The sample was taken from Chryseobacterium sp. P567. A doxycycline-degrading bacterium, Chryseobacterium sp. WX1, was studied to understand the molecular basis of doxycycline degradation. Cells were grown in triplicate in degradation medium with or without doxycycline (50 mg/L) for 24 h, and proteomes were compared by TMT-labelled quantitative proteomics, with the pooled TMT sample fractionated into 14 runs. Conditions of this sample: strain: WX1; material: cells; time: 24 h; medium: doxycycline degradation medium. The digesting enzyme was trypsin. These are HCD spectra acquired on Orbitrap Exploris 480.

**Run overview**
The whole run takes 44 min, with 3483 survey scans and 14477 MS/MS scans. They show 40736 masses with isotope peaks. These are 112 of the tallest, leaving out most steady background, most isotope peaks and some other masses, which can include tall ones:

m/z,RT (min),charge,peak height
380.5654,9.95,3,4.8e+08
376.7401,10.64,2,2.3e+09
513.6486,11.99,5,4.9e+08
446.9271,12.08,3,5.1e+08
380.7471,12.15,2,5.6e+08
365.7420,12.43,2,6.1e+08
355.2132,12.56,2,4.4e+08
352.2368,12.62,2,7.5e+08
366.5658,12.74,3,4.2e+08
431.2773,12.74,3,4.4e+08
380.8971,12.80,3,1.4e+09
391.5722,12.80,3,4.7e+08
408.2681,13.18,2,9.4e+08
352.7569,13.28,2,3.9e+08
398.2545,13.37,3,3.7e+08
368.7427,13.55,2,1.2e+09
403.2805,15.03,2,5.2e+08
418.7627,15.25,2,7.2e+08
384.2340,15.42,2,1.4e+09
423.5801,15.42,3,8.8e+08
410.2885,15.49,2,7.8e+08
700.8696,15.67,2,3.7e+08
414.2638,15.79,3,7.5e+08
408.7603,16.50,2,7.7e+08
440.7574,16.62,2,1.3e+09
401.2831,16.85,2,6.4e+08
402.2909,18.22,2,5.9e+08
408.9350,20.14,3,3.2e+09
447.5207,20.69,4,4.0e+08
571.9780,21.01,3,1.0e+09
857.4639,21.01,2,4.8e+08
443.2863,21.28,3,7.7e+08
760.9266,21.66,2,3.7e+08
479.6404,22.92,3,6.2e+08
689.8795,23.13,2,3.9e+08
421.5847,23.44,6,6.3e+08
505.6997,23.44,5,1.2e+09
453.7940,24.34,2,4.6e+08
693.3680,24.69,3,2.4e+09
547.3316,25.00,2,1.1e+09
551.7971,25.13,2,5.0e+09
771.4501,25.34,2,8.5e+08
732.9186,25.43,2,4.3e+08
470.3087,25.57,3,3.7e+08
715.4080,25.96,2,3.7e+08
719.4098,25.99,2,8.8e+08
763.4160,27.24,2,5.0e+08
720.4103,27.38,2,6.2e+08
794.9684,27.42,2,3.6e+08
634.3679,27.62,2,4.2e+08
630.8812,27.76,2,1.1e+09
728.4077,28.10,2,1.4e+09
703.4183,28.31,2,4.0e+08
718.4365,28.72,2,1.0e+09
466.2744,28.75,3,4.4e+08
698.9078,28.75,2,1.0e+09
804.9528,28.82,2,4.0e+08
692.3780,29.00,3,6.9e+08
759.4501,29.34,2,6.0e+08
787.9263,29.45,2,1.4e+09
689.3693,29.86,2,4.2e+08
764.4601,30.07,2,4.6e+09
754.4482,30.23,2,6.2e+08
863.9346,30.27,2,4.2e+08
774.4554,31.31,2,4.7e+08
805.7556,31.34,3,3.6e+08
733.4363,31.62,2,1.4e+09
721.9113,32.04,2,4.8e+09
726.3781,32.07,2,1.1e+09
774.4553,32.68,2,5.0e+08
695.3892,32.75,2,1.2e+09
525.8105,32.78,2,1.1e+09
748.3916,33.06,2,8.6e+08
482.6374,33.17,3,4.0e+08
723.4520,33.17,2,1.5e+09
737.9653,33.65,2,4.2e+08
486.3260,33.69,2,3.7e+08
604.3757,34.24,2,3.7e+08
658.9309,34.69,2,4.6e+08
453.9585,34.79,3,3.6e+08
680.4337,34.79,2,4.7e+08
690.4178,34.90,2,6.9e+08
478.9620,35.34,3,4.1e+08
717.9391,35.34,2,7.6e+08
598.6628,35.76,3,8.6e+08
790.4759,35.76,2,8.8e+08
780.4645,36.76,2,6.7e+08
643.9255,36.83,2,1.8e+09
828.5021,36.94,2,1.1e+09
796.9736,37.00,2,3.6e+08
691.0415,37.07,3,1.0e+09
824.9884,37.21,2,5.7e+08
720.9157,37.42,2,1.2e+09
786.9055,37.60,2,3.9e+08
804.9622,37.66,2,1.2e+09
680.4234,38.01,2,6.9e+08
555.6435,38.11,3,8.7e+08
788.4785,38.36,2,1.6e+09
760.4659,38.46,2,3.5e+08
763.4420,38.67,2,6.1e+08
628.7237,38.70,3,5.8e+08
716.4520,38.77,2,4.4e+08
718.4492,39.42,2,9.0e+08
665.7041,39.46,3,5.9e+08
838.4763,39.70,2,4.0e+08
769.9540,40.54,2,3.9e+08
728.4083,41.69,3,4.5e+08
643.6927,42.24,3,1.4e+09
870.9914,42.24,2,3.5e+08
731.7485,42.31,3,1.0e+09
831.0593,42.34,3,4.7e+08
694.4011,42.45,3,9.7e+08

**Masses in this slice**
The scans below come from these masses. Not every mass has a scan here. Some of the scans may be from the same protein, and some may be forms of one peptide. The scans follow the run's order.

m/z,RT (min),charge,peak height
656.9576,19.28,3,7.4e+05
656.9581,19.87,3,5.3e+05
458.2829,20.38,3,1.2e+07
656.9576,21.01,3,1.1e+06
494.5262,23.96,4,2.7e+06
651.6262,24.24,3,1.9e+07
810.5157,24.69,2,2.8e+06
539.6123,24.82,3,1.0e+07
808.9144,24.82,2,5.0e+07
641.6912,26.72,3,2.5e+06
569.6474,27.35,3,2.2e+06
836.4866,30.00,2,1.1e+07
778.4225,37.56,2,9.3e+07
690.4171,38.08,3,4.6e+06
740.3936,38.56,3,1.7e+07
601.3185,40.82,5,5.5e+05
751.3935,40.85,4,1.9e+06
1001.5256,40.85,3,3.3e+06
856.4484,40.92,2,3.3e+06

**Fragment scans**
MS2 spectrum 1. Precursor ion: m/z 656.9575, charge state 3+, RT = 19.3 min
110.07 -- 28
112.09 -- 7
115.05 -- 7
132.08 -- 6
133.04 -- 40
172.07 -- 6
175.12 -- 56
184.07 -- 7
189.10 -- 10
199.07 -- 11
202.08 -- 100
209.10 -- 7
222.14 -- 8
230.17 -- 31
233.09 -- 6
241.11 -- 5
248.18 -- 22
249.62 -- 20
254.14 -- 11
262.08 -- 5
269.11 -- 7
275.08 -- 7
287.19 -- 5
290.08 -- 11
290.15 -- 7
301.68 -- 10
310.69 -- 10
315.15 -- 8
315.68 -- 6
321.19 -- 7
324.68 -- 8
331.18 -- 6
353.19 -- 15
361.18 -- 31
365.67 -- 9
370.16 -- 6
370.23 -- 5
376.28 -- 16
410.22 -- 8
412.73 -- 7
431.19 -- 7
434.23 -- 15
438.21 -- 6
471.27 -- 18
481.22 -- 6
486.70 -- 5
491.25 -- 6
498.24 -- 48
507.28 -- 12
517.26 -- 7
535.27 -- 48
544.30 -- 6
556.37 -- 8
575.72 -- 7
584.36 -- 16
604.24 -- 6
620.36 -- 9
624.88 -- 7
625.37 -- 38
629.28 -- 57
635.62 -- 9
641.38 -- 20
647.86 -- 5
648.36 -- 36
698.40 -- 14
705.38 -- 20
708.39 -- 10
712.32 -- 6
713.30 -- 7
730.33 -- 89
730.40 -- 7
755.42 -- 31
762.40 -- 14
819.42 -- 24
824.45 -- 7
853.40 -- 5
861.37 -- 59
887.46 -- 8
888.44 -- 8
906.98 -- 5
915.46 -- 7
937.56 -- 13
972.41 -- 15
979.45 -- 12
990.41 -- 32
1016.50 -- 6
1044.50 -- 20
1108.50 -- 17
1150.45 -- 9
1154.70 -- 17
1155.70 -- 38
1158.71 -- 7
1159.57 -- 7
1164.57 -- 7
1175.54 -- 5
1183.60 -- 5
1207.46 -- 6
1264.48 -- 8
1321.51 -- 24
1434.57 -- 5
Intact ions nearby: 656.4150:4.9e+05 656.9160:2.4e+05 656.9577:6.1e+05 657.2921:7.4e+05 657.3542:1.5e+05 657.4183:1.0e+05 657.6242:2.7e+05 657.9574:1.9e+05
Fragment annotation: 175.12 y1+, 290.15 y2+, 361.18 y3+, 498.24 y4+, 249.62 y4++, 629.28 y5+, 315.15 y5++, 730.33 y6+, 365.67 y6++, 861.37 y7+, 431.19 y7++, 990.41 y8+, 1150.45 y9+, 575.72 y9++, 1207.46 y10+, 604.24 y10++, 1264.48 y11+, 1321.51 y12+, 287.19 b1+, 434.23 b2+, 535.27 b3+, 648.36 b4+, 705.38 b5+, 762.40 b6+, 819.42 b7+, 979.45 b8+, 1108.50 b9+, 481.22 y4-NH3+, 241.11 y4-NH3++, 712.32 y6-H2O+, 713.30 y6-NH3+, 972.41 y8-H2O+, 486.70 y8-H2O++, 370.23 b2-CH4SO+, 471.27 b3-CH4SO+, 517.26 b3-H2O+, 584.36 b4-CH4SO+, 641.38 b5-CH4SO+, 698.40 b6-CH4SO+, 755.42 b7-CH4SO+, 915.46 b8-CH4SO+, 1044.50 b9-CH4SO+, 1175.54 b10-CH4SO+, 507.28 a3+, 620.36 a4+, 635.62 p-CH4SO+++, 115.05 internal GG, 172.07 internal GGG, 209.10 internal HA, 233.09 internal MT, 262.08 internal C[Carbamidomethyl]E-CO, 269.11 internal MH, 275.08 internal GGC[Carbamidomethyl], 290.08 internal C[Carbamidomethyl]E, 370.16 internal TMH, 110.07 imm(H), 112.09 imm(R-NH3), 133.04 imm(C(cam)), 230.17 intact tag
Proposed peptide: [TMT6plex]-GM[Oxidation]TLGGGC[Carbamidomethyl]EMTMHADR
Confidence in the match: 0.99
Source protein: 3-hydroxyacyl-CoA dehydrogenase/enoyl-CoA hydratase family protein (EU348_21955, A0A411DTQ5, Chryseobacterium indologenes)

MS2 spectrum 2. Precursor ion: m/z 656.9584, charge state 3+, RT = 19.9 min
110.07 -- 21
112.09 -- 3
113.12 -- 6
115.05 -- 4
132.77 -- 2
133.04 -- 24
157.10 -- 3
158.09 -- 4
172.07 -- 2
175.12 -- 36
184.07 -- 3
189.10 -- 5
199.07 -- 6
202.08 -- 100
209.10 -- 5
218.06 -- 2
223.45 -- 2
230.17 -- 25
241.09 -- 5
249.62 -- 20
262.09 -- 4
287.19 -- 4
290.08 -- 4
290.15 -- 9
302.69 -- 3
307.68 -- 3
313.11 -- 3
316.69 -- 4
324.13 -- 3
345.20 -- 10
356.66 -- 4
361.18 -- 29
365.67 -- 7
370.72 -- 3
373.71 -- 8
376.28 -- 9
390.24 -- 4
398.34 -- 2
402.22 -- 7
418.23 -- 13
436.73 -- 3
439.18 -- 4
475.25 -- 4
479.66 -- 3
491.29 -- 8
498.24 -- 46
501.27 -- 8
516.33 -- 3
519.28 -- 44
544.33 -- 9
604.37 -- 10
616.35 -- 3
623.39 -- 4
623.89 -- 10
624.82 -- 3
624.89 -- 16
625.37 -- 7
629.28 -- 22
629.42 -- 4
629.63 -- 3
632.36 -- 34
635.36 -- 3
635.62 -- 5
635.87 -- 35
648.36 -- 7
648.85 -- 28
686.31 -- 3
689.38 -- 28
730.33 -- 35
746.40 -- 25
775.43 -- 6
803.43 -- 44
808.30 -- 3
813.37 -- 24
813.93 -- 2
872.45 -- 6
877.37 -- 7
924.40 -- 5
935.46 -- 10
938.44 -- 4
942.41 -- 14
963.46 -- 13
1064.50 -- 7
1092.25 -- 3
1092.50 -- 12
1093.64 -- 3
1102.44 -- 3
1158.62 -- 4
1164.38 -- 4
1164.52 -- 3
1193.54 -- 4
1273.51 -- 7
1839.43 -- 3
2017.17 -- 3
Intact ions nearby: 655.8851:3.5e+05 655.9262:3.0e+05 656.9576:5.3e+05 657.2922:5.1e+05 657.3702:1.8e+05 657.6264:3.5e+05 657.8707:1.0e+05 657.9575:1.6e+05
The same precursor as scan 1. A modification may sit on another residue here, which would move the fragments between the two sites. Shared peaks include that scan's y1+, y2+, y3+, y4+, y4++, y5+, y6+ and y6++.
Fragment annotation: 175.12 y1+, 290.15 y2+, 361.18 y3+, 498.24 y4+, 249.62 y4++, 629.28 y5+, 730.33 y6+, 365.67 y6++, 877.37 y7+, 439.18 y7++, 287.19 b1+, 418.23 b2+, 519.28 b3+, 632.36 b4+, 689.38 b5+, 746.40 b6+, 803.43 b7+, 963.46 b8+, 1092.50 b9+, 158.09 y1-NH3+, 356.66 y6-H2O++, 813.37 y7-CH4SO+, 942.41 y8-CH4SO+, 1102.44 y9-CH4SO+, 1273.51 y12-CH4SO+, 501.27 b3-H2O+, 390.24 a2+, 491.29 a3+, 604.37 a4+, 775.43 a7+, 935.46 a8+, 1064.50 a9+, 635.62 p-CH4SO+++, 115.05 internal GG, 172.07 internal GGG, 209.10 internal HA, 218.06 internal GC[Carbamidomethyl], 262.09 internal C[Carbamidomethyl]E-CO, 290.08 internal C[Carbamidomethyl]E, 324.13 internal HAD, 110.07 imm(H), 112.09 imm(R-NH3), 133.04 imm(C(cam)), 230.17 intact tag
Proposed peptide: [TMT6plex]-GMTLGGGC[Carbamidomethyl]EM[Oxidation]TMHADR
Confidence in the match: 0.99
Source protein: 3-hydroxyacyl-CoA dehydrogenase/enoyl-CoA hydratase family protein (EU348_21955, A0A411DTQ5, Chryseobacterium indologenes)

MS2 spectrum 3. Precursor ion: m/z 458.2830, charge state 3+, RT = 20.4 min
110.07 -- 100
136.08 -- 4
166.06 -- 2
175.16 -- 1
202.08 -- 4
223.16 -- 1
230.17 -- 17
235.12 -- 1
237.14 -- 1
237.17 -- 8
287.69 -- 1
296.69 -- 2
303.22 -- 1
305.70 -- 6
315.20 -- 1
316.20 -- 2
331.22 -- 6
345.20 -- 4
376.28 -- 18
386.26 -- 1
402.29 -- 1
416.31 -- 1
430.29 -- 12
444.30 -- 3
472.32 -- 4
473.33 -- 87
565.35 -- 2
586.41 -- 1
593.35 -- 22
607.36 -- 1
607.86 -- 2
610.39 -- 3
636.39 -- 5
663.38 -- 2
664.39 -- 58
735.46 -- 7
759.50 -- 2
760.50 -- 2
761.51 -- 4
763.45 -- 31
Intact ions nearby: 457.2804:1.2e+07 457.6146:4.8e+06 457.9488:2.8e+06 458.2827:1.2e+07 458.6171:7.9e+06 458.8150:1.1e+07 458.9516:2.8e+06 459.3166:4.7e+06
Fragment annotation: 376.28 y1+, 473.33 y2+, 237.17 y2++, 610.39 y3+, 305.70 y3++, 331.22 b1+, 430.29 b2+, 593.35 b3+, 664.39 b4+, 763.45 b5+, 303.22 a1+, 402.29 a2+, 565.35 a3+, 636.39 a4+, 735.46 a5+, 235.12 internal HP, 237.14 internal VH, 110.07 imm(H), 136.08 imm(Y), 230.17 intact tag
Proposed peptide: [TMT6plex]-TVYAVHPK[TMT6plex]
Confidence in the match: 0.99
Source protein: T9SS type A sorting domain-containing protein (EU348_02115, A0A411DI31, Chryseobacterium indologenes)

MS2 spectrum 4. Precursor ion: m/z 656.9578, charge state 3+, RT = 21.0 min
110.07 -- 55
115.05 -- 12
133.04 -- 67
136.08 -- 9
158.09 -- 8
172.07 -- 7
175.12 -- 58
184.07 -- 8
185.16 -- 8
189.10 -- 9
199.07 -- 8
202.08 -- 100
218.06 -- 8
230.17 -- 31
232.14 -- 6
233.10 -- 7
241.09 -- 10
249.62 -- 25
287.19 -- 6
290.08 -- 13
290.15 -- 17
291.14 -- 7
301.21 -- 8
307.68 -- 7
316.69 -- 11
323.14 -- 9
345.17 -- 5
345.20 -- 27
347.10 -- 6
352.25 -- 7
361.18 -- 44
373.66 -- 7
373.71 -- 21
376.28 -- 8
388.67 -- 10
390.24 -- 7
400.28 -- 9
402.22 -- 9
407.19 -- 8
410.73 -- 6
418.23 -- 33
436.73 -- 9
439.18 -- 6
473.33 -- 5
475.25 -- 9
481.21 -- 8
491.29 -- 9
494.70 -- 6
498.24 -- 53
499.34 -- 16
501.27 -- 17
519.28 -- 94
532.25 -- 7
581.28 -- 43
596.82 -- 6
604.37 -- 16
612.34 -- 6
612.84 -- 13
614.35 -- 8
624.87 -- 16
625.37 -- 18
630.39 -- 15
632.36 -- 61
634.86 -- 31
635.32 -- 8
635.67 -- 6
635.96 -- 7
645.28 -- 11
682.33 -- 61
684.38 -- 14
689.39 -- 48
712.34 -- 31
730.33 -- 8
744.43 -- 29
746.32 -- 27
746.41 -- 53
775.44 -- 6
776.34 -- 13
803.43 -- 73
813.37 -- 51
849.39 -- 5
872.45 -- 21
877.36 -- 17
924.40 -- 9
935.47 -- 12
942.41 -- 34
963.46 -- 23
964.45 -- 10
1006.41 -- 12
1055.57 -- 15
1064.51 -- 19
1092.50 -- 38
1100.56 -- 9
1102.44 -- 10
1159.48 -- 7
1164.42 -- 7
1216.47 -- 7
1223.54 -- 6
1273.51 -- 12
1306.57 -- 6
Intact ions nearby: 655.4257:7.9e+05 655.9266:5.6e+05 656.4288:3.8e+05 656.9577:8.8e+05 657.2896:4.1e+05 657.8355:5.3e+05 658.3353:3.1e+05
The same precursor as scan 1, but 2 min later. A modification may sit on another residue here, which would move the fragments between the two sites. Shared peaks include that scan's b1+, y1+, y2+, y3+, y4+ and y4++.
Fragment annotation: 175.12 y1+, 290.15 y2+, 361.18 y3+, 498.24 y4+, 249.62 y4++, 645.28 y5+, 323.14 y5++, 746.32 y6+, 373.66 y6++, 877.36 y7+, 439.18 y7++, 1006.41 y8+, 287.19 b1+, 418.23 b2+, 519.28 b3+, 632.36 b4+, 689.39 b5+, 746.41 b6+, 803.43 b7+, 963.46 b8+, 1092.50 b9+, 1223.54 b10+, 158.09 y1-NH3+, 481.21 y4-NH3+, 581.28 y5-CH4SO+, 291.14 y5-CH4SO++, 682.33 y6-CH4SO+, 813.37 y7-CH4SO+, 407.19 y7-CH4SO++, 942.41 y8-CH4SO+, 494.70 y8-H2O++, 1102.44 y9-CH4SO+, 1273.51 y12-CH4SO+, 501.27 b3-H2O+, 614.35 b4-H2O+, 1306.57 b11-H2O+, 390.24 a2+, 491.29 a3+, 604.37 a4+, 775.44 a7+, 935.47 a8+, 1064.51 a9+, 115.05 internal GG, 172.07 internal GGG, 218.06 internal GC[Carbamidomethyl], 233.10 internal MT, 290.08 internal C[Carbamidomethyl]E, 347.10 internal GC[Carbamidomethyl]E, 110.07 imm(H), 133.04 imm(C(cam)), 230.17 intact tag
Proposed peptide: [TMT6plex]-GMTLGGGC[Carbamidomethyl]EMTM[Oxidation]HADR
Confidence in the match: 0.99
Source protein: 3-hydroxyacyl-CoA dehydrogenase/enoyl-CoA hydratase family protein (EU348_21955, A0A411DTQ5, Chryseobacterium indologenes)

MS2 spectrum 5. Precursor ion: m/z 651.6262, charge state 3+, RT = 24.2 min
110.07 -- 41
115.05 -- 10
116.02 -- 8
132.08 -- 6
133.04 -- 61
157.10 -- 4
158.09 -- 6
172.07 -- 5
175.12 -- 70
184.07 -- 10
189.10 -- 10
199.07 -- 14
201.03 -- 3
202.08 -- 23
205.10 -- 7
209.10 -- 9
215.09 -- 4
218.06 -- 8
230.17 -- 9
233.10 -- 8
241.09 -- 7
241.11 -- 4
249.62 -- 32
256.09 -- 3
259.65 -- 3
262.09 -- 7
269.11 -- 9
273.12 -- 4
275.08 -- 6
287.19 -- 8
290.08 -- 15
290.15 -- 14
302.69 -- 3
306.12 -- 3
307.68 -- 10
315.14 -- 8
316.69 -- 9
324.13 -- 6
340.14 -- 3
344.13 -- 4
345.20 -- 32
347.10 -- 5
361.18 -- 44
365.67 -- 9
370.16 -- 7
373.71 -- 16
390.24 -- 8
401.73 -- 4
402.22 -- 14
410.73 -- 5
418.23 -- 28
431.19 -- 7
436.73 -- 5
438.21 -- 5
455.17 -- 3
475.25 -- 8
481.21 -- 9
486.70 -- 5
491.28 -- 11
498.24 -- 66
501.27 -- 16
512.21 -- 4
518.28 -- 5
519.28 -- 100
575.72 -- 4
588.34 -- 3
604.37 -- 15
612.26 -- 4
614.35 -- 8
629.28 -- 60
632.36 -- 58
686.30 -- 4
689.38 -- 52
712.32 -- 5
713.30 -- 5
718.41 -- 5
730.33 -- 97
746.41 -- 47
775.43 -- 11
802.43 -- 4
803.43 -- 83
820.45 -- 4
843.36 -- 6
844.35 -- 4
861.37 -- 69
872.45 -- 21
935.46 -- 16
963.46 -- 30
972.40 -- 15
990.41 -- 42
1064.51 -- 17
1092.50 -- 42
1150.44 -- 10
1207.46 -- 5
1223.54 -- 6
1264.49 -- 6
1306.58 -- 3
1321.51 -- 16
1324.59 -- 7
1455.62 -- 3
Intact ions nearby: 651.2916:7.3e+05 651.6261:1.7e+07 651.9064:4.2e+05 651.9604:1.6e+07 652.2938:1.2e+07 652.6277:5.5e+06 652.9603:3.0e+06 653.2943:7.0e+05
Compared with scan 1, the neutral mass is about 15.99 Da lighter. Recurring here: that scan's y7+, y7++, y8+, y9+, y9++, y10+, y11+ and y12+. Shifted by that mass: that scan's b2+ to 418.23, b3+ to 519.28, b4+ to 632.36, b5+ to 689.38, b6+ to 746.41.
Fragment annotation: 175.12 y1+, 290.15 y2+, 361.18 y3+, 498.24 y4+, 249.62 y4++, 629.28 y5+, 315.14 y5++, 730.33 y6+, 365.67 y6++, 861.37 y7+, 431.19 y7++, 990.41 y8+, 1150.44 y9+, 575.72 y9++, 1207.46 y10+, 1264.49 y11+, 1321.51 y12+, 287.19 b1+, 418.23 b2+, 519.28 b3+, 632.36 b4+, 689.38 b5+, 746.41 b6+, 803.43 b7+, 963.46 b8+, 1092.50 b9+, 1223.54 b10+, 1324.59 b11+, 1455.62 b12+, 158.09 y1-NH3+, 273.12 y2-NH3+, 481.21 y4-NH3+, 241.11 y4-NH3++, 612.26 y5-NH3+, 712.32 y6-H2O+, 713.30 y6-NH3+, 843.36 y7-H2O+, 844.35 y7-NH3+, 972.40 y8-H2O+, 486.70 y8-H2O++, 501.27 b3-H2O+, 614.35 b4-H2O+, 1306.58 b11-H2O+, 390.24 a2+, 491.28 a3+, 604.37 a4+, 718.41 a6+, 775.43 a7+, 935.46 a8+, 1064.51 a9+, 115.05 internal GG, 172.07 internal GGG, 205.10 internal MT-CO, 209.10 internal HA, 215.09 internal MT-H2O, 218.06 internal GC[Carbamidomethyl], 233.10 internal MT, 262.09 internal C[Carbamidomethyl]E-CO, 269.11 internal MH, 275.08 internal GGC[Carbamidomethyl], 290.08 internal C[Carbamidomethyl]E, 324.13 internal HAD, 340.14 internal MHA, 347.10 internal GC[Carbamidomethyl]E, 370.16 internal TMH, 455.17 internal MHAD, 110.07 imm(H), 133.04 imm(C(cam)), 230.17 intact tag
Proposed peptide: [TMT6plex]-GMTLGGGC[Carbamidomethyl]EMTMHADR
Confidence in the match: 0.99
Source protein: 3-hydroxyacyl-CoA dehydrogenase/enoyl-CoA hydratase family protein (EU348_21955, A0A411DTQ5, Chryseobacterium indologenes)

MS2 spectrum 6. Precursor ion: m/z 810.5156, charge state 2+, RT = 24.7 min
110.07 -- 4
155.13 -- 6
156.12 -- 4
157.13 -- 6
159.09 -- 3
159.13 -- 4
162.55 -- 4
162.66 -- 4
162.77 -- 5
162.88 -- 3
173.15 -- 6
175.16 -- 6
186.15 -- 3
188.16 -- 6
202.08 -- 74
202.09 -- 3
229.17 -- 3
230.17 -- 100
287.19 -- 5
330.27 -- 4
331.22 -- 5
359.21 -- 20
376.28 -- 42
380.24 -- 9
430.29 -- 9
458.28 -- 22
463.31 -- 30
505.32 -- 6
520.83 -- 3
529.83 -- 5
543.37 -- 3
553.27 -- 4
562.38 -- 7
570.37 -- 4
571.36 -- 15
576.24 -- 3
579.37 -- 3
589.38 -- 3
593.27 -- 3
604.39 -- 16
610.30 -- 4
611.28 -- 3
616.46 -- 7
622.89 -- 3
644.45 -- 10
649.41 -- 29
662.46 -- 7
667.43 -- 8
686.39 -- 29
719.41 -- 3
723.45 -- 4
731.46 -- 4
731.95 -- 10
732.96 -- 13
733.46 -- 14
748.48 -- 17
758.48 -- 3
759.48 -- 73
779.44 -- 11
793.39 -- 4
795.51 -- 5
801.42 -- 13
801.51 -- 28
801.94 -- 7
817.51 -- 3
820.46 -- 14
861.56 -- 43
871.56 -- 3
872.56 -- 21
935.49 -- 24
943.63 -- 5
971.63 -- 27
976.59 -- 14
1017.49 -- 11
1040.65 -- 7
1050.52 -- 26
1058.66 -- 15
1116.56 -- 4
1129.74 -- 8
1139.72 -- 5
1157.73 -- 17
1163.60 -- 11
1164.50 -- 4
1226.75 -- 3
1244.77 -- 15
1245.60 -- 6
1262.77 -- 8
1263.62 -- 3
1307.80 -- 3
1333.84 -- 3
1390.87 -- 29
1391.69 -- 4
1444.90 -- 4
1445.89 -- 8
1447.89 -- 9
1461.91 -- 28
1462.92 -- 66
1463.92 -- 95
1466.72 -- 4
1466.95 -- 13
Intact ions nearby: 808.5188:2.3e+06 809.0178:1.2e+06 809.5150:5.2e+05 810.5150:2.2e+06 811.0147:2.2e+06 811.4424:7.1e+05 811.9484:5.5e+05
Fragment annotation: 376.28 y1+, 463.31 y2+, 562.38 y3+, 649.41 y4+, 748.48 y5+, 861.56 y6+, 976.59 y7+, 1333.84 y8+, 667.43 y8++, 287.19 b1+, 644.45 b2+, 759.48 b3+, 872.56 b4+, 971.63 b5+, 1058.66 b6+, 529.83 b6++, 1157.73 b7+, 579.37 b7++, 1244.77 b8+, 622.89 b8++, 731.46 y5-NH3+, 1040.65 b6-H2O+, 520.83 b6-H2O++, 1139.72 b7-H2O+, 570.37 b7-H2O++, 1226.75 b8-H2O+, 616.46 a2+, 943.63 a5+, 1129.74 a7+, 801.51 p-H2O++, 230.17 intact tag
Proposed peptide: [TMT6plex]-GK[TMT6plex]DIVSVSK[TMT6plex]
Confidence in the match: 0.99
Source protein: 3-hydroxyacyl-CoA dehydrogenase/enoyl-CoA hydratase family protein (EU348_21955, A0A411DTQ5, Chryseobacterium indologenes)

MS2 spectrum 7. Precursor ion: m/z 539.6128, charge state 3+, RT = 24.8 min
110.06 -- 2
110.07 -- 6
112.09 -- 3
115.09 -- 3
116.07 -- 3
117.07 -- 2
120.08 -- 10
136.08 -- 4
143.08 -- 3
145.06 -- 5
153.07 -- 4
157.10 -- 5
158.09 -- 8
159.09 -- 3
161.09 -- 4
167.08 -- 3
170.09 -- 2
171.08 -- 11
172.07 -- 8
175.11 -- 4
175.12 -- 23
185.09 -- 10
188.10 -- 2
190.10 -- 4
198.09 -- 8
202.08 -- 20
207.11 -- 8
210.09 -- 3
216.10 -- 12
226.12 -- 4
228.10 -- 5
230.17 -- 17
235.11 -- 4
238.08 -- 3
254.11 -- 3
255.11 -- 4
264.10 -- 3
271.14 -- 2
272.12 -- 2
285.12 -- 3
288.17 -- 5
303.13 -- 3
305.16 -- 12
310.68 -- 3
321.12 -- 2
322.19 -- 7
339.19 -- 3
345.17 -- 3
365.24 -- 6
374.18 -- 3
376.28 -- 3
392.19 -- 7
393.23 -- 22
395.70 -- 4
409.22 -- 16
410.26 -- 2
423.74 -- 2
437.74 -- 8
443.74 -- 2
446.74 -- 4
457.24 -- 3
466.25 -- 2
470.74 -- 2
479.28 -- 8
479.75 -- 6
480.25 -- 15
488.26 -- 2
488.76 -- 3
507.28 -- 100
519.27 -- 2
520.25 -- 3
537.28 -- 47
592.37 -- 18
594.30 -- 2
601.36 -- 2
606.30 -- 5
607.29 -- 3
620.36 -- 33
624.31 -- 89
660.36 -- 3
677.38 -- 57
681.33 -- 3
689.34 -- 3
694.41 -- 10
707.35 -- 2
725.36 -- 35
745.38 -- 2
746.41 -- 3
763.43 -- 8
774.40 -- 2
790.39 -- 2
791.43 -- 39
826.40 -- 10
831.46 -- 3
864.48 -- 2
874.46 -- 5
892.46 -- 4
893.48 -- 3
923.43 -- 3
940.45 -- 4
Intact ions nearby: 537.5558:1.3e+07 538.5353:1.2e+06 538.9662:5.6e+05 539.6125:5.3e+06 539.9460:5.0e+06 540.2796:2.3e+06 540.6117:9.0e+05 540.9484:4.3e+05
Fragment annotation: 175.12 y1+, 322.19 y2+, 409.22 y3+, 480.25 y4+, 537.28 y5+, 624.31 y6+, 725.36 y7+, 826.40 y8+, 940.45 y9+, 393.23 b1+, 507.28 b2+, 620.36 b3+, 677.38 b4+, 791.43 b5+, 892.46 b6+, 158.09 y1-NH3+, 305.16 y2-NH3+, 392.19 y3-NH3+, 519.27 y5-H2O+, 520.25 y5-NH3+, 606.30 y6-H2O+, 707.35 y7-H2O+, 660.36 b4-NH3+, 774.40 b5-NH3+, 874.46 b6-H2O+, 365.24 a1+, 479.28 a2+, 592.37 a3+, 763.43 a5+, 864.48 a6+, 117.07 internal SG-CO, 145.06 internal SG, 172.07 internal GN, 188.10 internal NT-CO, 198.09 internal NT-H2O, 207.11 internal SF-CO, 216.10 internal NT, 235.11 internal SF, 303.13 internal SGAS, 112.09 imm(R-NH3), 120.08 imm(F), 136.08 imm(Y), 230.17 intact tag
Proposed peptide: [TMT6plex]-YNLGNTTSGASFR
Confidence in the match: 0.99
Source protein: T9SS type A sorting domain-containing protein (EU348_02115, A0A411DI31, Chryseobacterium indologenes)

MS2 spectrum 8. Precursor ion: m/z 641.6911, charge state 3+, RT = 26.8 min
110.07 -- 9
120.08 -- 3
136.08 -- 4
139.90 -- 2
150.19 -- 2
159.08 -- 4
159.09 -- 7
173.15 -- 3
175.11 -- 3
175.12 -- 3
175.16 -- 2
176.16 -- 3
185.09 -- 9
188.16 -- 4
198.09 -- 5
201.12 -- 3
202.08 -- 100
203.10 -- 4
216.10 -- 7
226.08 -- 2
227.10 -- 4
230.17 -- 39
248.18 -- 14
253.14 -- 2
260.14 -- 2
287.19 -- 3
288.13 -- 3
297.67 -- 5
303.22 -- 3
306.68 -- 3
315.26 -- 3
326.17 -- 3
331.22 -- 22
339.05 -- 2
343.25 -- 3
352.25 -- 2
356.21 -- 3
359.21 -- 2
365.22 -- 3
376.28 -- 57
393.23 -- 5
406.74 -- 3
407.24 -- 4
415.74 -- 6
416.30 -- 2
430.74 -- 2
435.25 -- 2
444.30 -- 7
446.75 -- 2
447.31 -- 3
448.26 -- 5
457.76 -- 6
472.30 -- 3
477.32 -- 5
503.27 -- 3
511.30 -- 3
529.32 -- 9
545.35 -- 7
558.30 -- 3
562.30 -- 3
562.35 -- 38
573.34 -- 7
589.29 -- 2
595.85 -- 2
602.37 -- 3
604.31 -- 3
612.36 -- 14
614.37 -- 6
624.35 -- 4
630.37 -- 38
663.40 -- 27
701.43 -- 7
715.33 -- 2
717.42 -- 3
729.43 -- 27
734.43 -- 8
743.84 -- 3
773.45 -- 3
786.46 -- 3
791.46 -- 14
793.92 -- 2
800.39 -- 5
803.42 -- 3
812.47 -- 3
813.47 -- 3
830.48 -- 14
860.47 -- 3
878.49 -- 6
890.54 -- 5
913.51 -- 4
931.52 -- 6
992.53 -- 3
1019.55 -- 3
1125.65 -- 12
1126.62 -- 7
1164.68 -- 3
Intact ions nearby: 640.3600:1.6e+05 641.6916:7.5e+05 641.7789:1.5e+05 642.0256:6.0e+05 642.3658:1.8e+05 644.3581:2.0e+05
Fragment annotation: 376.28 y1+, 562.35 y2+, 663.40 y3+, 734.43 y4+, 791.46 y5+, 878.49 y6+, 992.53 y7+, 331.22 b1+, 529.32 b3+, 630.37 b4+, 729.43 b5+, 830.48 b6+, 717.42 y4-NH3+, 359.21 y4-NH3++, 773.45 y5-H2O+, 430.74 y6-H2O++, 511.30 b3-H2O+, 612.36 b4-H2O+, 812.47 b6-H2O+, 913.51 b7-H2O+, 303.22 a1+, 602.37 a4+, 701.43 a5+, 175.11 internal TT-CO, 185.09 internal TT-H2O, 198.09 internal TN-H2O, 201.12 internal TV, 203.10 internal TT, 216.10 internal TN, 260.14 internal TW-CO, 288.13 internal TW, 159.09 imm(W), 230.17 intact tag
Proposed peptide: [TMT6plex]-TPTTVTTNSGATWK[TMT6plex]
Confidence in the match: 0.99
Source protein: T9SS C-terminal target domain-containing protein (EG352_03660, A0AAD1DUL3, Chryseobacterium indologenes)

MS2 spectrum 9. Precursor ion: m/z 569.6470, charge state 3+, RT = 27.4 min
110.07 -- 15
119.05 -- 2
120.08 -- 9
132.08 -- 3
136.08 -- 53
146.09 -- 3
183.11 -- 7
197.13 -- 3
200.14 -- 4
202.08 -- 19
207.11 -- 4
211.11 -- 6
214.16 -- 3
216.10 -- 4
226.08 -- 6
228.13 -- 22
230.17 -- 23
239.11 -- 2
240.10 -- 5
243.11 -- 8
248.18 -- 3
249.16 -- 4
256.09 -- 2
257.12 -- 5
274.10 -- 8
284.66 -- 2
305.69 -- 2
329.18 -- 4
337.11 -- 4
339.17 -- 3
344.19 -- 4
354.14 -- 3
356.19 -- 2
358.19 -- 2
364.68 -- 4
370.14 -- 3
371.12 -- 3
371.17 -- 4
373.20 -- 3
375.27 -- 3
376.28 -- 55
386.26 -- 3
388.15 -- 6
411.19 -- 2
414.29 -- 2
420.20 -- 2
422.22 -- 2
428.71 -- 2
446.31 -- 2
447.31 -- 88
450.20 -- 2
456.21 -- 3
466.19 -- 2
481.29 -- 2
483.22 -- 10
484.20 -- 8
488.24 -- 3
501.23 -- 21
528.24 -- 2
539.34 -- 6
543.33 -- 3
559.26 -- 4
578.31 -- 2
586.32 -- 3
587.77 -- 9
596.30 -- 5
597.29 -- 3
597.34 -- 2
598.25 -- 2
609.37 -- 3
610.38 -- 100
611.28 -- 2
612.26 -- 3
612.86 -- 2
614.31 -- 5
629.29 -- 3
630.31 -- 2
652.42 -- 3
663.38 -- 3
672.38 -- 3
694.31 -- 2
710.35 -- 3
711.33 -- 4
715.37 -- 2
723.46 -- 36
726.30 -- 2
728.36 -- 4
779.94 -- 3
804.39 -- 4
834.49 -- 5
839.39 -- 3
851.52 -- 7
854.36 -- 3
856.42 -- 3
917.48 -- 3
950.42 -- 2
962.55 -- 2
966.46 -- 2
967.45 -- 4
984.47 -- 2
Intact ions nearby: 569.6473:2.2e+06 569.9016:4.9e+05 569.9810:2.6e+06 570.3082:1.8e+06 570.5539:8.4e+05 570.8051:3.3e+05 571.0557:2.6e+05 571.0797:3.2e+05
Fragment annotation: 376.28 y1+, 447.31 y2+, 610.38 y3+, 305.69 y3++, 723.46 y4+, 851.52 y5+, 228.13 b2+, 329.18 b3+, 501.23 b5+, 614.31 b6+, 728.36 b7+, 856.42 b8+, 984.47 b9+, 834.49 y5-NH3+, 962.55 y6-NH3+, 211.11 b2-NH3+, 483.22 b5-H2O+, 484.20 b5-NH3+, 596.30 b6-H2O+, 597.29 b6-NH3+, 710.35 b7-H2O+, 711.33 b7-NH3+, 839.39 b8-NH3+, 966.46 b9-H2O+, 967.45 b9-NH3+, 200.14 a2+, 586.32 a6+, 216.10 internal NT, 243.11 internal NQ, 256.09 internal TGD-H2O, 257.12 internal QQ, 274.10 internal TGD, 356.19 internal LNQ, 371.17 internal NQQ, 388.15 internal NTGD, 136.08 imm(Y), 230.17 intact tag
Proposed peptide: INTGDLNQQLYAK[TMT6plex]
Confidence in the match: 0.99
Source protein: Translocation/assembly module TamB (EU348_15215, A0A411DQ54, Chryseobacterium indologenes)

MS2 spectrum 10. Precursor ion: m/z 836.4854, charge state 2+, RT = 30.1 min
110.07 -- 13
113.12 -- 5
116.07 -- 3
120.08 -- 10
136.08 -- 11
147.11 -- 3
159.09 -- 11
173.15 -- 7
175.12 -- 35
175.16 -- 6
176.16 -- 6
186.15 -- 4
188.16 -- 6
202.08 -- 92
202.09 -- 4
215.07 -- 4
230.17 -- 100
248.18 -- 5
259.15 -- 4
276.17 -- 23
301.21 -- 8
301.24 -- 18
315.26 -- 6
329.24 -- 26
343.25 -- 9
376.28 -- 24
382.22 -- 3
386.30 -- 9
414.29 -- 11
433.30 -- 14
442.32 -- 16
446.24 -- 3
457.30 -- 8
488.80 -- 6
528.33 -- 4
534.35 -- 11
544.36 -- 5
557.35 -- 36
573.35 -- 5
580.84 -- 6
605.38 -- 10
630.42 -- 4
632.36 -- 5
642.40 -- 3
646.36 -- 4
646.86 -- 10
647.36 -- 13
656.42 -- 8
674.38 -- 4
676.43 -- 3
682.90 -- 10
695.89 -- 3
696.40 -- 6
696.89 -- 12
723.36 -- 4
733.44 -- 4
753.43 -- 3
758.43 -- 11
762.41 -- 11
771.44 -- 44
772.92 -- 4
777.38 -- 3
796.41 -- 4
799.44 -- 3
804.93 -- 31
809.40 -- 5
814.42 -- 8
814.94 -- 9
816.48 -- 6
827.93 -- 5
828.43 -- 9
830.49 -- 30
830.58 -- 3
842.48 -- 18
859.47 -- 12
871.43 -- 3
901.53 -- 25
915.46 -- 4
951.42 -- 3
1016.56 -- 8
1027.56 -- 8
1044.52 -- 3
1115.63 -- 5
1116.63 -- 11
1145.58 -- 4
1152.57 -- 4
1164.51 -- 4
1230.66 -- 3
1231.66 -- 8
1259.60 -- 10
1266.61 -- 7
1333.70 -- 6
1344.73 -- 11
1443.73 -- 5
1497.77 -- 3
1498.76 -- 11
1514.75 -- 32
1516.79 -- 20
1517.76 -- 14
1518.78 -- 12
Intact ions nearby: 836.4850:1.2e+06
Fragment annotation: 376.28 y1+, 433.30 y2+, 534.35 y3+, 605.38 y4+, 676.43 y5+, 733.44 y6+, 830.49 y7+, 901.53 y8+, 1016.56 y9+, 1115.63 y10+, 1230.66 y11+, 329.24 b1+, 442.32 b2+, 557.35 b3+, 656.42 b4+, 771.44 b5+, 842.48 b6+, 753.43 b5-H2O+, 301.24 a1+, 230.17 intact tag
Proposed peptide: [TMT6plex]-VIDVDAPGAATGK[TMT6plex]
Confidence in the match: 0.99
Source protein: Translocation/assembly module TamB (EU348_15215, A0A411DQ54, Chryseobacterium indologenes)

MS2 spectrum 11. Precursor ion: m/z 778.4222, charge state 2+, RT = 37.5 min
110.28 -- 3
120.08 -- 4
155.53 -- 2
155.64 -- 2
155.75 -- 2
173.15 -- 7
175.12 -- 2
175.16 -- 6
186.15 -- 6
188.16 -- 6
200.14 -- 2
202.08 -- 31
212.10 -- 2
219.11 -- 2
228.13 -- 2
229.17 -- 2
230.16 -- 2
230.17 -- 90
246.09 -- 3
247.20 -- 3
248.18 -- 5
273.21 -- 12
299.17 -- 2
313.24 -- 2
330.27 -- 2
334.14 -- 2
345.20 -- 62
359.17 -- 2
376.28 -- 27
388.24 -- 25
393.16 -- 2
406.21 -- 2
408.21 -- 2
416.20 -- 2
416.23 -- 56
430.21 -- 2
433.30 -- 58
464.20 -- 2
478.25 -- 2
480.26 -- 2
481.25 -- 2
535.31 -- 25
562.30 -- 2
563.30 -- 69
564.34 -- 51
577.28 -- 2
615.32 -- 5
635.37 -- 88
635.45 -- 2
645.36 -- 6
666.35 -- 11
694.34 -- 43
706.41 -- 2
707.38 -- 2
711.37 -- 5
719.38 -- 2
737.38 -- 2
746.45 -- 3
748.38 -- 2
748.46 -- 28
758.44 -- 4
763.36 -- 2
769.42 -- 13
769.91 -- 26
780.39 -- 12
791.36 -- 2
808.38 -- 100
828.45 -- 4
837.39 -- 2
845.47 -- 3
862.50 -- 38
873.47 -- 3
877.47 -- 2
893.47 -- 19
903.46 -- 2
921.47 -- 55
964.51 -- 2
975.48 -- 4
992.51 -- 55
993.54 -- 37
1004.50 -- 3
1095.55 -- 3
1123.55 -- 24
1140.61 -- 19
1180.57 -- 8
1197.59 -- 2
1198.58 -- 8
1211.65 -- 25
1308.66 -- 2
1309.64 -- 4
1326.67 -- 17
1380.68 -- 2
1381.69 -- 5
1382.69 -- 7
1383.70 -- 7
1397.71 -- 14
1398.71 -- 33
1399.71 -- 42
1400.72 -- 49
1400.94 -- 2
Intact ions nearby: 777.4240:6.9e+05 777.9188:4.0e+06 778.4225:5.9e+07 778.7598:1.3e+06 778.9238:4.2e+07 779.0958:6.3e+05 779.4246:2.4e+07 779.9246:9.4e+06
Fragment annotation: 376.28 y1+, 433.30 y2+, 564.34 y3+, 635.37 y4+, 748.46 y5+, 862.50 y6+, 993.54 y7+, 1140.61 y8+, 1211.65 y9+, 345.20 b1+, 416.23 b2+, 563.30 b3+, 694.34 b4+, 808.38 b5+, 921.47 b6+, 992.51 b7+, 1123.55 b8+, 1180.57 b9+, 845.47 y6-NH3+, 791.36 b5-NH3+, 903.46 b6-H2O+, 975.48 b7-NH3+, 388.24 a2+, 535.31 a3+, 666.35 a4+, 780.39 a5+, 893.47 a6+, 964.51 a7+, 1095.55 a8+, 769.42 p-H2O++, 769.91 p-NH3++, 200.14 internal NI-CO, 219.11 internal AF, 228.13 internal NI, 246.09 internal MN, 299.17 internal NIA, 359.17 internal MNI, 393.16 internal FMN, 430.21 internal MNIA, 464.20 internal AFMN, 120.08 imm(F), 230.17 intact tag
Proposed peptide: [TMT6plex]-DAFMNIAMGK[TMT6plex]
Confidence in the match: 0.99
Source protein: 3-hydroxyacyl-CoA dehydrogenase/enoyl-CoA hydratase family protein (EU348_21955, A0A411DTQ5, Chryseobacterium indologenes)

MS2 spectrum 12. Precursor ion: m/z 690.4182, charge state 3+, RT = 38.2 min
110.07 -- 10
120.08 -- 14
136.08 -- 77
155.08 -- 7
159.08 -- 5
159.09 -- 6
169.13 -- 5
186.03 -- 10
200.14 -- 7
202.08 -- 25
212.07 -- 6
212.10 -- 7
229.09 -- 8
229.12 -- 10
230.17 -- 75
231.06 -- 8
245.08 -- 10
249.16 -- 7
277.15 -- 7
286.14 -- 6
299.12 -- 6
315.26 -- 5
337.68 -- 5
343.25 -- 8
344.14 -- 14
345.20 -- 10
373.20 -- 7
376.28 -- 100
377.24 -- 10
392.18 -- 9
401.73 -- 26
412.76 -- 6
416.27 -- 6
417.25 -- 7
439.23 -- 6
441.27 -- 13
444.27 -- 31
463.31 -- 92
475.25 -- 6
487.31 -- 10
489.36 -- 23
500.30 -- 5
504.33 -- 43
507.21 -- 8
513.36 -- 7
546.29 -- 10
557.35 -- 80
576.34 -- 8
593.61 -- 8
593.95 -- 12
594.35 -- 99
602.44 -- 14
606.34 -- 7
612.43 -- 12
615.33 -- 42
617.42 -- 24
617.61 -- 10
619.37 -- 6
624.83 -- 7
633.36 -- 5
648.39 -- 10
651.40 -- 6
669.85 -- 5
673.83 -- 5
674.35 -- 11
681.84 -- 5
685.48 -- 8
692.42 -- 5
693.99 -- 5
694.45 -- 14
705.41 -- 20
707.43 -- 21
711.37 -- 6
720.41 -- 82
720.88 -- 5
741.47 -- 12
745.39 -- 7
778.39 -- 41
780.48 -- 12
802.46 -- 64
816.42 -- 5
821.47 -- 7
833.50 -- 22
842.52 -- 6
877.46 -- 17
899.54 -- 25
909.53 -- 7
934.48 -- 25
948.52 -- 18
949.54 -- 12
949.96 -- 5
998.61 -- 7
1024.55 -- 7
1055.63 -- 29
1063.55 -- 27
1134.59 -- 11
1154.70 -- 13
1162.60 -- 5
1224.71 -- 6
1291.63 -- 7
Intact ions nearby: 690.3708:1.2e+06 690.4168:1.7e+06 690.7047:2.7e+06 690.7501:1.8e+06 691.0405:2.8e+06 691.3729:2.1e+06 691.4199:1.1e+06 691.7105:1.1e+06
Fragment annotation: 376.28 y1+, 648.39 y5+, 705.41 y6+, 802.46 y7+, 401.73 y7++, 576.34 y17+++, 343.25 b1+, 513.36 b3+, 612.43 b4+, 741.47 b5+, 842.52 b6+, 899.54 b7+, 998.61 b8+, 1055.63 b9+, 1154.70 b10+, 720.41 y14-H2O++, 315.26 a1+, 212.10 internal PGG, 229.09 internal GGGG, 230.17 intact tag
Proposed peptide: [TMT6plex]-IGLVETGVGVIPGGGGTK[TMT6plex]
Confidence in the match: 0.99
Source protein: 3-hydroxyacyl-CoA dehydrogenase/enoyl-CoA hydratase family protein (EU348_21955, A0A411DTQ5, Chryseobacterium indologenes)

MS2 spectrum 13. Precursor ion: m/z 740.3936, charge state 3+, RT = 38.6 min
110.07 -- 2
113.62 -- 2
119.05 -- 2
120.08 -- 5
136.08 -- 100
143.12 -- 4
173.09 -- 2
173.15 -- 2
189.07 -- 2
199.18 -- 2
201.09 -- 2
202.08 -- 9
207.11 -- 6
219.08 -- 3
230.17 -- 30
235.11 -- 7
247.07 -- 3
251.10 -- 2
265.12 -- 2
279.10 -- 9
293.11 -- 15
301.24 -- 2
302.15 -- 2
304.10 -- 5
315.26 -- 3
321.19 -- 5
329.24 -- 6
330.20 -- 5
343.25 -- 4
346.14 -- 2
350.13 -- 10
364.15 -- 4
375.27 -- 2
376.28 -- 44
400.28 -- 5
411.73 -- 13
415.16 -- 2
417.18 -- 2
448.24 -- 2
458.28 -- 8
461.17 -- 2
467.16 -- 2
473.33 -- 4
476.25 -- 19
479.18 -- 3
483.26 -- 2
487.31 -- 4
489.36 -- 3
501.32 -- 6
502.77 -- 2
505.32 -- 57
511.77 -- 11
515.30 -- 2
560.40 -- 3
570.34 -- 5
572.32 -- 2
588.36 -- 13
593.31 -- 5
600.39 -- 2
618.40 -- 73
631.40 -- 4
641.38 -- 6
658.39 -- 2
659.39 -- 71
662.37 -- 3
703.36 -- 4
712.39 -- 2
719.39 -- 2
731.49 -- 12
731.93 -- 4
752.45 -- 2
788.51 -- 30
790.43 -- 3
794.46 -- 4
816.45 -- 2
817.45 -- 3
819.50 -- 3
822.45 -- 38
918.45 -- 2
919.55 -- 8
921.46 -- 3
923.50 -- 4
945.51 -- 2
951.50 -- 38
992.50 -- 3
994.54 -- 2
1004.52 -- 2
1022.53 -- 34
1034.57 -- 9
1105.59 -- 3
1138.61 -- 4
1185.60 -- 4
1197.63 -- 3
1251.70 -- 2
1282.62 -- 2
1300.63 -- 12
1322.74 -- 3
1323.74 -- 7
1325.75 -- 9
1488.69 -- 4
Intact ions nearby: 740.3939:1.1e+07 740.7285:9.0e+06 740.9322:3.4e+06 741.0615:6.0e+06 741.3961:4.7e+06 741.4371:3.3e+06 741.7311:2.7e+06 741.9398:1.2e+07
Fragment annotation: 376.28 y1+, 505.32 y2+, 618.40 y3+, 731.49 y4+, 788.51 y5+, 919.55 y6+, 1034.57 y7+, 1197.63 y8+, 329.24 b1+, 400.28 b2+, 501.32 b3+, 588.36 b4+, 659.39 b5+, 822.45 b6+, 951.50 b7+, 1022.53 b8+, 1185.60 b9+, 1300.63 b10+, 1488.69 b12+, 487.31 y2-H2O+, 600.39 y3-H2O+, 570.34 b4-H2O+, 641.38 b5-H2O+, 1004.52 b8-H2O+, 1282.62 b10-H2O+, 301.24 a1+, 473.33 a3+, 631.40 a5+, 794.46 a6+, 923.50 a7+, 994.54 a8+, 173.09 internal AT, 189.07 internal MG, 201.09 internal EA, 207.11 internal AY-CO, 219.08 internal DM-CO, 235.11 internal AY, 247.07 internal DM, 251.10 internal YD-CO, 265.12 internal YE-CO, 279.10 internal YD, 293.11 internal YE, 302.15 internal MGI, 304.10 internal DMG, 346.14 internal AYE-H2O, 350.13 internal AYD, 364.15 internal AYE, 417.18 internal DMGI, 467.16 internal YDMG, 479.18 internal EAYD, 136.08 imm(Y), 230.17 intact tag
Proposed peptide: [TMT6plex]-VATSAYEAYDMGILEK[TMT6plex]
Confidence in the match: 0.99
Source protein: 3-hydroxyacyl-CoA dehydrogenase/enoyl-CoA hydratase family protein (EU348_21955, A0A411DTQ5, Chryseobacterium indologenes)
Looks chimeric with: [TMT6plex]-IDGFGAMALK[TMT6plex]/2 at m/z 740.93, with 458.28 b2+, 489.36 y2+, 515.30 b3+, 662.37 b4+, 719.39 b5+, 790.43 b6+, 819.50 y6+, 992.50 b8+, 1105.59 b9+, 1138.61 y9+

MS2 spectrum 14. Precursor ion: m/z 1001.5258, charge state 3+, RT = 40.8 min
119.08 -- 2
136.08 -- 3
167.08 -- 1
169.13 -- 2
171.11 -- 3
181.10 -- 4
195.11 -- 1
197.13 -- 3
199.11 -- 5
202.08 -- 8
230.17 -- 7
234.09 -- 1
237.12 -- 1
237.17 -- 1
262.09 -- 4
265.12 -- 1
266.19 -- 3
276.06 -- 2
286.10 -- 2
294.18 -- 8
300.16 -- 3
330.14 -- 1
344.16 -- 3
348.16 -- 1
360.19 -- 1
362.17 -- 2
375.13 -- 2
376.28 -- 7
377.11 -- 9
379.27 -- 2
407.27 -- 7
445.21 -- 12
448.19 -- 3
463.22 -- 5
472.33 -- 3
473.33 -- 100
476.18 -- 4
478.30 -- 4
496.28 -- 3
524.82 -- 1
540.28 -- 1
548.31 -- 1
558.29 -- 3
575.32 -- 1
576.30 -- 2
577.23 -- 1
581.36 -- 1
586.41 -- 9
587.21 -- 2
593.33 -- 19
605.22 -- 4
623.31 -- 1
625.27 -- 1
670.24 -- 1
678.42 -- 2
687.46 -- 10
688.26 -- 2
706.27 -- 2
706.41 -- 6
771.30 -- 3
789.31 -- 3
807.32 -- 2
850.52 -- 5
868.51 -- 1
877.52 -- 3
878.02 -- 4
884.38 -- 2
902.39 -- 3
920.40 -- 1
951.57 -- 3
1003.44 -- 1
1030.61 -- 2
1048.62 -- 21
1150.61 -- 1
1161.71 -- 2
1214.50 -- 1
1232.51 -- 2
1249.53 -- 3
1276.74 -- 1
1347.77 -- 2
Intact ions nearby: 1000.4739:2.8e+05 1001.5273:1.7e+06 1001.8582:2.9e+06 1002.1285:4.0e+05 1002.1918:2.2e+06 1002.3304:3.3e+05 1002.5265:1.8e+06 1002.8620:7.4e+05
Fragment annotation: 376.28 y1+, 473.33 y2+, 237.17 y2++, 586.41 y3+, 687.46 y4+, 850.52 y5+, 951.57 y6+, 1048.62 y7+, 524.82 y7++, 1161.71 y8+, 581.36 y8++, 1276.74 y9+, 1347.77 y10+, 877.52 y14++, 262.09 b2+, 377.11 b3+, 476.18 b4+, 605.22 b5+, 706.27 b6+, 807.32 b7+, 920.40 b8+, 1249.53 b11+, 1030.61 y7-H2O+, 868.51 y14-H2O++, 587.21 b5-H2O+, 688.26 b6-H2O+, 789.31 b7-H2O+, 902.39 b8-H2O+, 1003.44 b9-H2O+, 1232.51 b11-NH3+, 234.09 a2+, 448.19 a4+, 577.23 a5+, 169.13 internal PV-CO, 171.11 internal PT-CO, 181.10 internal PT-H2O, 195.11 internal PP, 197.13 internal PV, 199.11 internal PT, 237.12 internal TY-CO, 265.12 internal TY, 276.06 internal C[Carbamidomethyl]D, 294.18 internal PPV, 300.16 internal IAD, 330.14 internal TNN, 344.16 internal PTY-H2O, 362.17 internal PTY, 375.13 internal C[Carbamidomethyl]DV, 407.27 internal PPVI, 463.22 internal PTYT, 478.30 internal PPVIA, 496.28 internal PVIAD, 576.30 internal PTYTI, 593.33 internal PPVIAD, 136.08 imm(Y), 230.17 intact tag, 878.02 y14++ isotope
Proposed peptide: TC[Carbamidomethyl]DVETTITNNPPVIADLPTYTIPK[TMT6plex]
Confidence in the match: 0.99
Source protein: T9SS type A sorting domain-containing protein (EU348_02115, A0A411DI31, Chryseobacterium indologenes)

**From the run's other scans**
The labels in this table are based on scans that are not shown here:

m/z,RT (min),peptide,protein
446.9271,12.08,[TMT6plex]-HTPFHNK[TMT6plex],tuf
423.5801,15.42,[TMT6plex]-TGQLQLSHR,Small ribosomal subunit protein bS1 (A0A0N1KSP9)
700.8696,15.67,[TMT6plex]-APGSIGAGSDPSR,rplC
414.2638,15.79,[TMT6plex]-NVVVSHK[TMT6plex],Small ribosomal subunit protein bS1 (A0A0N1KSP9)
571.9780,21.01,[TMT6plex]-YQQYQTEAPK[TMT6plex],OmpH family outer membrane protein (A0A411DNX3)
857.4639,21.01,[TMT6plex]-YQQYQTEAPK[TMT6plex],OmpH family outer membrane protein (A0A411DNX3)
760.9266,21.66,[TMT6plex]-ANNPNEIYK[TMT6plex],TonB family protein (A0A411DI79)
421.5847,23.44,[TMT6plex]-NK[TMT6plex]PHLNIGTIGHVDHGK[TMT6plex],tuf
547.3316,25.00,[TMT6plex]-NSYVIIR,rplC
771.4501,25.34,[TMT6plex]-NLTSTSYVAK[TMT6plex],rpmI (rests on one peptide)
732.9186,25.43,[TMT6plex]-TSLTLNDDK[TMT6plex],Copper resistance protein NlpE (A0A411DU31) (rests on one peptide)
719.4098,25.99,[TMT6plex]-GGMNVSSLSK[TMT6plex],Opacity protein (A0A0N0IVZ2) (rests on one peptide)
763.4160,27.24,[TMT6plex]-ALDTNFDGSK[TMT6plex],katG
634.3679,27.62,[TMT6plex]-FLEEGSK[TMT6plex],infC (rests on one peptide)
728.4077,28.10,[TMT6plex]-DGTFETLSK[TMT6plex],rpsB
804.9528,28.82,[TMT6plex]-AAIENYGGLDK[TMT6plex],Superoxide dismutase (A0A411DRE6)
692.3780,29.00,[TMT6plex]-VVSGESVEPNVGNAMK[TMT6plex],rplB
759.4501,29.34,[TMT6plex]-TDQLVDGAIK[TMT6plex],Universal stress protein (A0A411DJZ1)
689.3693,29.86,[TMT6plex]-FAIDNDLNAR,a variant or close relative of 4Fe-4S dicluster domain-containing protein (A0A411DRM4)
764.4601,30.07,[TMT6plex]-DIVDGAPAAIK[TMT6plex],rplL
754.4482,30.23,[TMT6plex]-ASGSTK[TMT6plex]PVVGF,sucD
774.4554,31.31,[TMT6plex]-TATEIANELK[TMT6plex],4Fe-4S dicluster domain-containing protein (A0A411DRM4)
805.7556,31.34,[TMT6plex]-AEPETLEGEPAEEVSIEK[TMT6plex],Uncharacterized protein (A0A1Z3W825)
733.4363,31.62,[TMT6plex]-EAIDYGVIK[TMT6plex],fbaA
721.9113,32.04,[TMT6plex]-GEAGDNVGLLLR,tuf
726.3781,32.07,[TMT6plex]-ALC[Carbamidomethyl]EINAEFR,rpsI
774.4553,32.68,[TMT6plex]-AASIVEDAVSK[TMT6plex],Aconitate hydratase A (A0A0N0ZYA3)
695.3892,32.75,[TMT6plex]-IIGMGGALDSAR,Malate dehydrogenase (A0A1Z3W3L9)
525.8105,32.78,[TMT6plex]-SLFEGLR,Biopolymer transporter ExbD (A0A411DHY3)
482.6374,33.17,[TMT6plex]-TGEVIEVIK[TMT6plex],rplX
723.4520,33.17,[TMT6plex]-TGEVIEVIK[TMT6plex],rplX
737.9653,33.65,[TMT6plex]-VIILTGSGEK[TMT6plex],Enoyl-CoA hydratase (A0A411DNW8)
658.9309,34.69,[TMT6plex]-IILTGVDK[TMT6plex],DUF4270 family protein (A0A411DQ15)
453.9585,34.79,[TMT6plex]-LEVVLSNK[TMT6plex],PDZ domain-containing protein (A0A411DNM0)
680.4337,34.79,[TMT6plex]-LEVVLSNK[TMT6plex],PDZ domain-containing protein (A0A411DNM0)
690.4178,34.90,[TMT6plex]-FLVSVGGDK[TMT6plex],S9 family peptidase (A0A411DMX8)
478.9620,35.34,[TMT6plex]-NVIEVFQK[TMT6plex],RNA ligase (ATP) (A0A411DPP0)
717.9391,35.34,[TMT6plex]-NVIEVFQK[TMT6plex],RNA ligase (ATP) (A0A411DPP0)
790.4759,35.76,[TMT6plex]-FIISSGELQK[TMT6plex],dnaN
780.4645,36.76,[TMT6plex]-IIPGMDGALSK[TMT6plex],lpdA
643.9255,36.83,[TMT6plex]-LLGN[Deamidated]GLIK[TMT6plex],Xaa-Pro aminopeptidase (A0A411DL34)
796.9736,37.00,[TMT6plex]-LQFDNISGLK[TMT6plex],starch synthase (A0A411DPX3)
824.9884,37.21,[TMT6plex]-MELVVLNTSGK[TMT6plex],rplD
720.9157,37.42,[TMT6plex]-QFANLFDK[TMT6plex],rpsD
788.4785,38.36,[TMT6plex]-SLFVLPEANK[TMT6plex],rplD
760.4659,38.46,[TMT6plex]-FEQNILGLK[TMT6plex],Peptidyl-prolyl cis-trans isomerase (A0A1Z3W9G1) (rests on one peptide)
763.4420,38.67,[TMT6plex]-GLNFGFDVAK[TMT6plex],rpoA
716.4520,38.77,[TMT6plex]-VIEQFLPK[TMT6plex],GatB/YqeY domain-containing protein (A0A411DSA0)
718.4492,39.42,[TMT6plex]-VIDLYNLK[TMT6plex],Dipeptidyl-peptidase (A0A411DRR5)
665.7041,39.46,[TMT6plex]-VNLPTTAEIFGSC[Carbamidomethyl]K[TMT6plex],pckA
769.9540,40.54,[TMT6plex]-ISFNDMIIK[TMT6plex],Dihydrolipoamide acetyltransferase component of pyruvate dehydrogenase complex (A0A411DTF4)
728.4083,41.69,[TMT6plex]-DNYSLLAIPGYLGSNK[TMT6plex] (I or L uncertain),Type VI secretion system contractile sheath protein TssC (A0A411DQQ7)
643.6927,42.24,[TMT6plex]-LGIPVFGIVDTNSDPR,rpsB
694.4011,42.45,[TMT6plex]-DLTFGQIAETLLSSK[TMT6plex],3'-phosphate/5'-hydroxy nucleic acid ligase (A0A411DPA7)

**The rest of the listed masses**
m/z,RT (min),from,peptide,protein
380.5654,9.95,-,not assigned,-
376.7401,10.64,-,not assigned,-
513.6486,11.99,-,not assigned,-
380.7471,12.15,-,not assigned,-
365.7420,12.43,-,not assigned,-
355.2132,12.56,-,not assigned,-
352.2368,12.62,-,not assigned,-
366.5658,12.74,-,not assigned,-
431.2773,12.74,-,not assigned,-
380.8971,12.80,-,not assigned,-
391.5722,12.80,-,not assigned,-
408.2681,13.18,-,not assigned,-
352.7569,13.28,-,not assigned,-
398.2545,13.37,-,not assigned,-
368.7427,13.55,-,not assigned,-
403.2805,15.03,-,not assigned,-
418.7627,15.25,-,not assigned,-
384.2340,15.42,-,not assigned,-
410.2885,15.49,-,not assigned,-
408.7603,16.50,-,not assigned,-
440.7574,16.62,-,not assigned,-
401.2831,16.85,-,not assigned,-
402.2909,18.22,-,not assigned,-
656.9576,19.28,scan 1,[TMT6plex]-GM[Oxidation]TLGGGC[Carbamidomethyl]EMTMHADR,3-hydroxyacyl-CoA dehydrogenase/enoyl-CoA hydratase family protein (A0A411DTQ5)
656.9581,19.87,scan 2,[TMT6plex]-GMTLGGGC[Carbamidomethyl]EM[Oxidation]TMHADR,3-hydroxyacyl-CoA dehydrogenase/enoyl-CoA hydratase family protein (A0A411DTQ5)
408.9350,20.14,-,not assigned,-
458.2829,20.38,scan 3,[TMT6plex]-TVYAVHPK[TMT6plex],T9SS type A sorting domain-containing protein (A0A411DI31)
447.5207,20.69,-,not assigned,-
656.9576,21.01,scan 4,[TMT6plex]-GMTLGGGC[Carbamidomethyl]EMTM[Oxidation]HADR,3-hydroxyacyl-CoA dehydrogenase/enoyl-CoA hydratase family protein (A0A411DTQ5)
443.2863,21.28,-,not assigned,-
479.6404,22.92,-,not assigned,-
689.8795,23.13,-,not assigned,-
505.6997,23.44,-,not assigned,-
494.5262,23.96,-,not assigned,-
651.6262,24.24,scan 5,[TMT6plex]-GMTLGGGC[Carbamidomethyl]EMTMHADR,3-hydroxyacyl-CoA dehydrogenase/enoyl-CoA hydratase family protein (A0A411DTQ5)
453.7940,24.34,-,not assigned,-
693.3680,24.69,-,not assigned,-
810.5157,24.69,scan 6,[TMT6plex]-GK[TMT6plex]DIVSVSK[TMT6plex],3-hydroxyacyl-CoA dehydrogenase/enoyl-CoA hydratase family protein (A0A411DTQ5)
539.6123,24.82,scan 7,[TMT6plex]-YNLGNTTSGASFR,T9SS type A sorting domain-containing protein (A0A411DI31)
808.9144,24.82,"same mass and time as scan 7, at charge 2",[TMT6plex]-YNLGNTTSGASFR,T9SS type A sorting domain-containing protein (A0A411DI31)
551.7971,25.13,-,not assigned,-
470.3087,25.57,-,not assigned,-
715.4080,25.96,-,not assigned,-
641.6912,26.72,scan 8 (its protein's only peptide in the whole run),[TMT6plex]-TPTTVTTNSGATWK[TMT6plex],T9SS C-terminal target domain-containing protein (A0AAD1DUL3) (rests on one peptide)
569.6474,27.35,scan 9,INTGDLNQQLYAK[TMT6plex],Translocation/assembly module TamB (A0A411DQ54)
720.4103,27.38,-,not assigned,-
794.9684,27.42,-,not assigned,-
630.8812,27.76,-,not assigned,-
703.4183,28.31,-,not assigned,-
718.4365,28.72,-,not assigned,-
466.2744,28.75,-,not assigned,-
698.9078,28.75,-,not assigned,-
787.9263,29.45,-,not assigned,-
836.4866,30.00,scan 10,[TMT6plex]-VIDVDAPGAATGK[TMT6plex],Translocation/assembly module TamB (A0A411DQ54)
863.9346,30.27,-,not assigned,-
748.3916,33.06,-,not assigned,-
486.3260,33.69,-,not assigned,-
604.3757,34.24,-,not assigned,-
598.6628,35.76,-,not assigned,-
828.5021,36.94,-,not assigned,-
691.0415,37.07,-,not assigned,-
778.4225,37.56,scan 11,[TMT6plex]-DAFMNIAMGK[TMT6plex],3-hydroxyacyl-CoA dehydrogenase/enoyl-CoA hydratase family protein (A0A411DTQ5)
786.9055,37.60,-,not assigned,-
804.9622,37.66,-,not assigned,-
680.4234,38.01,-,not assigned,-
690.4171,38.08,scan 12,[TMT6plex]-IGLVETGVGVIPGGGGTK[TMT6plex],3-hydroxyacyl-CoA dehydrogenase/enoyl-CoA hydratase family protein (A0A411DTQ5)
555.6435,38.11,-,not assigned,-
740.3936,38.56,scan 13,[TMT6plex]-VATSAYEAYDMGILEK[TMT6plex],3-hydroxyacyl-CoA dehydrogenase/enoyl-CoA hydratase family protein (A0A411DTQ5)
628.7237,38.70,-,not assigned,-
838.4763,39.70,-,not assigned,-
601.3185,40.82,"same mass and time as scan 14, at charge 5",TC[Carbamidomethyl]DVETTITNNPPVIADLPTYTIPK[TMT6plex],T9SS type A sorting domain-containing protein (A0A411DI31)
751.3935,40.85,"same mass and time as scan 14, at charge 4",TC[Carbamidomethyl]DVETTITNNPPVIADLPTYTIPK[TMT6plex],T9SS type A sorting domain-containing protein (A0A411DI31)
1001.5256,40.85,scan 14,TC[Carbamidomethyl]DVETTITNNPPVIADLPTYTIPK[TMT6plex],T9SS type A sorting domain-containing protein (A0A411DI31)
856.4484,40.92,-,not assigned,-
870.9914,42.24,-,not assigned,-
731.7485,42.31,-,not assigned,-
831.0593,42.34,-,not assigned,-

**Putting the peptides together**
- Scans 1, 2, 4, 5, 6, 11, 12 and 13: 5 peptides of 3-hydroxyacyl-CoA dehydrogenase/enoyl-CoA hydratase family protein (EU348_21955, A0A411DTQ5, Chryseobacterium indologenes). These scans cover residues 585-600, 609-626 and 648-682 of its 797 residues.
- Scans 3, 7 and 14: 3 peptides of T9SS type A sorting domain-containing protein (EU348_02115, A0A411DI31, Chryseobacterium indologenes). These scans cover residues 152-159, 436-460 and 495-507 of its 1011 residues.
- Scans 9 and 10: 2 peptides of Translocation/assembly module TamB (EU348_15215, A0A411DQ54, Chryseobacterium indologenes). These scans cover residues 663-675 and 803-815 of its 1596 residues.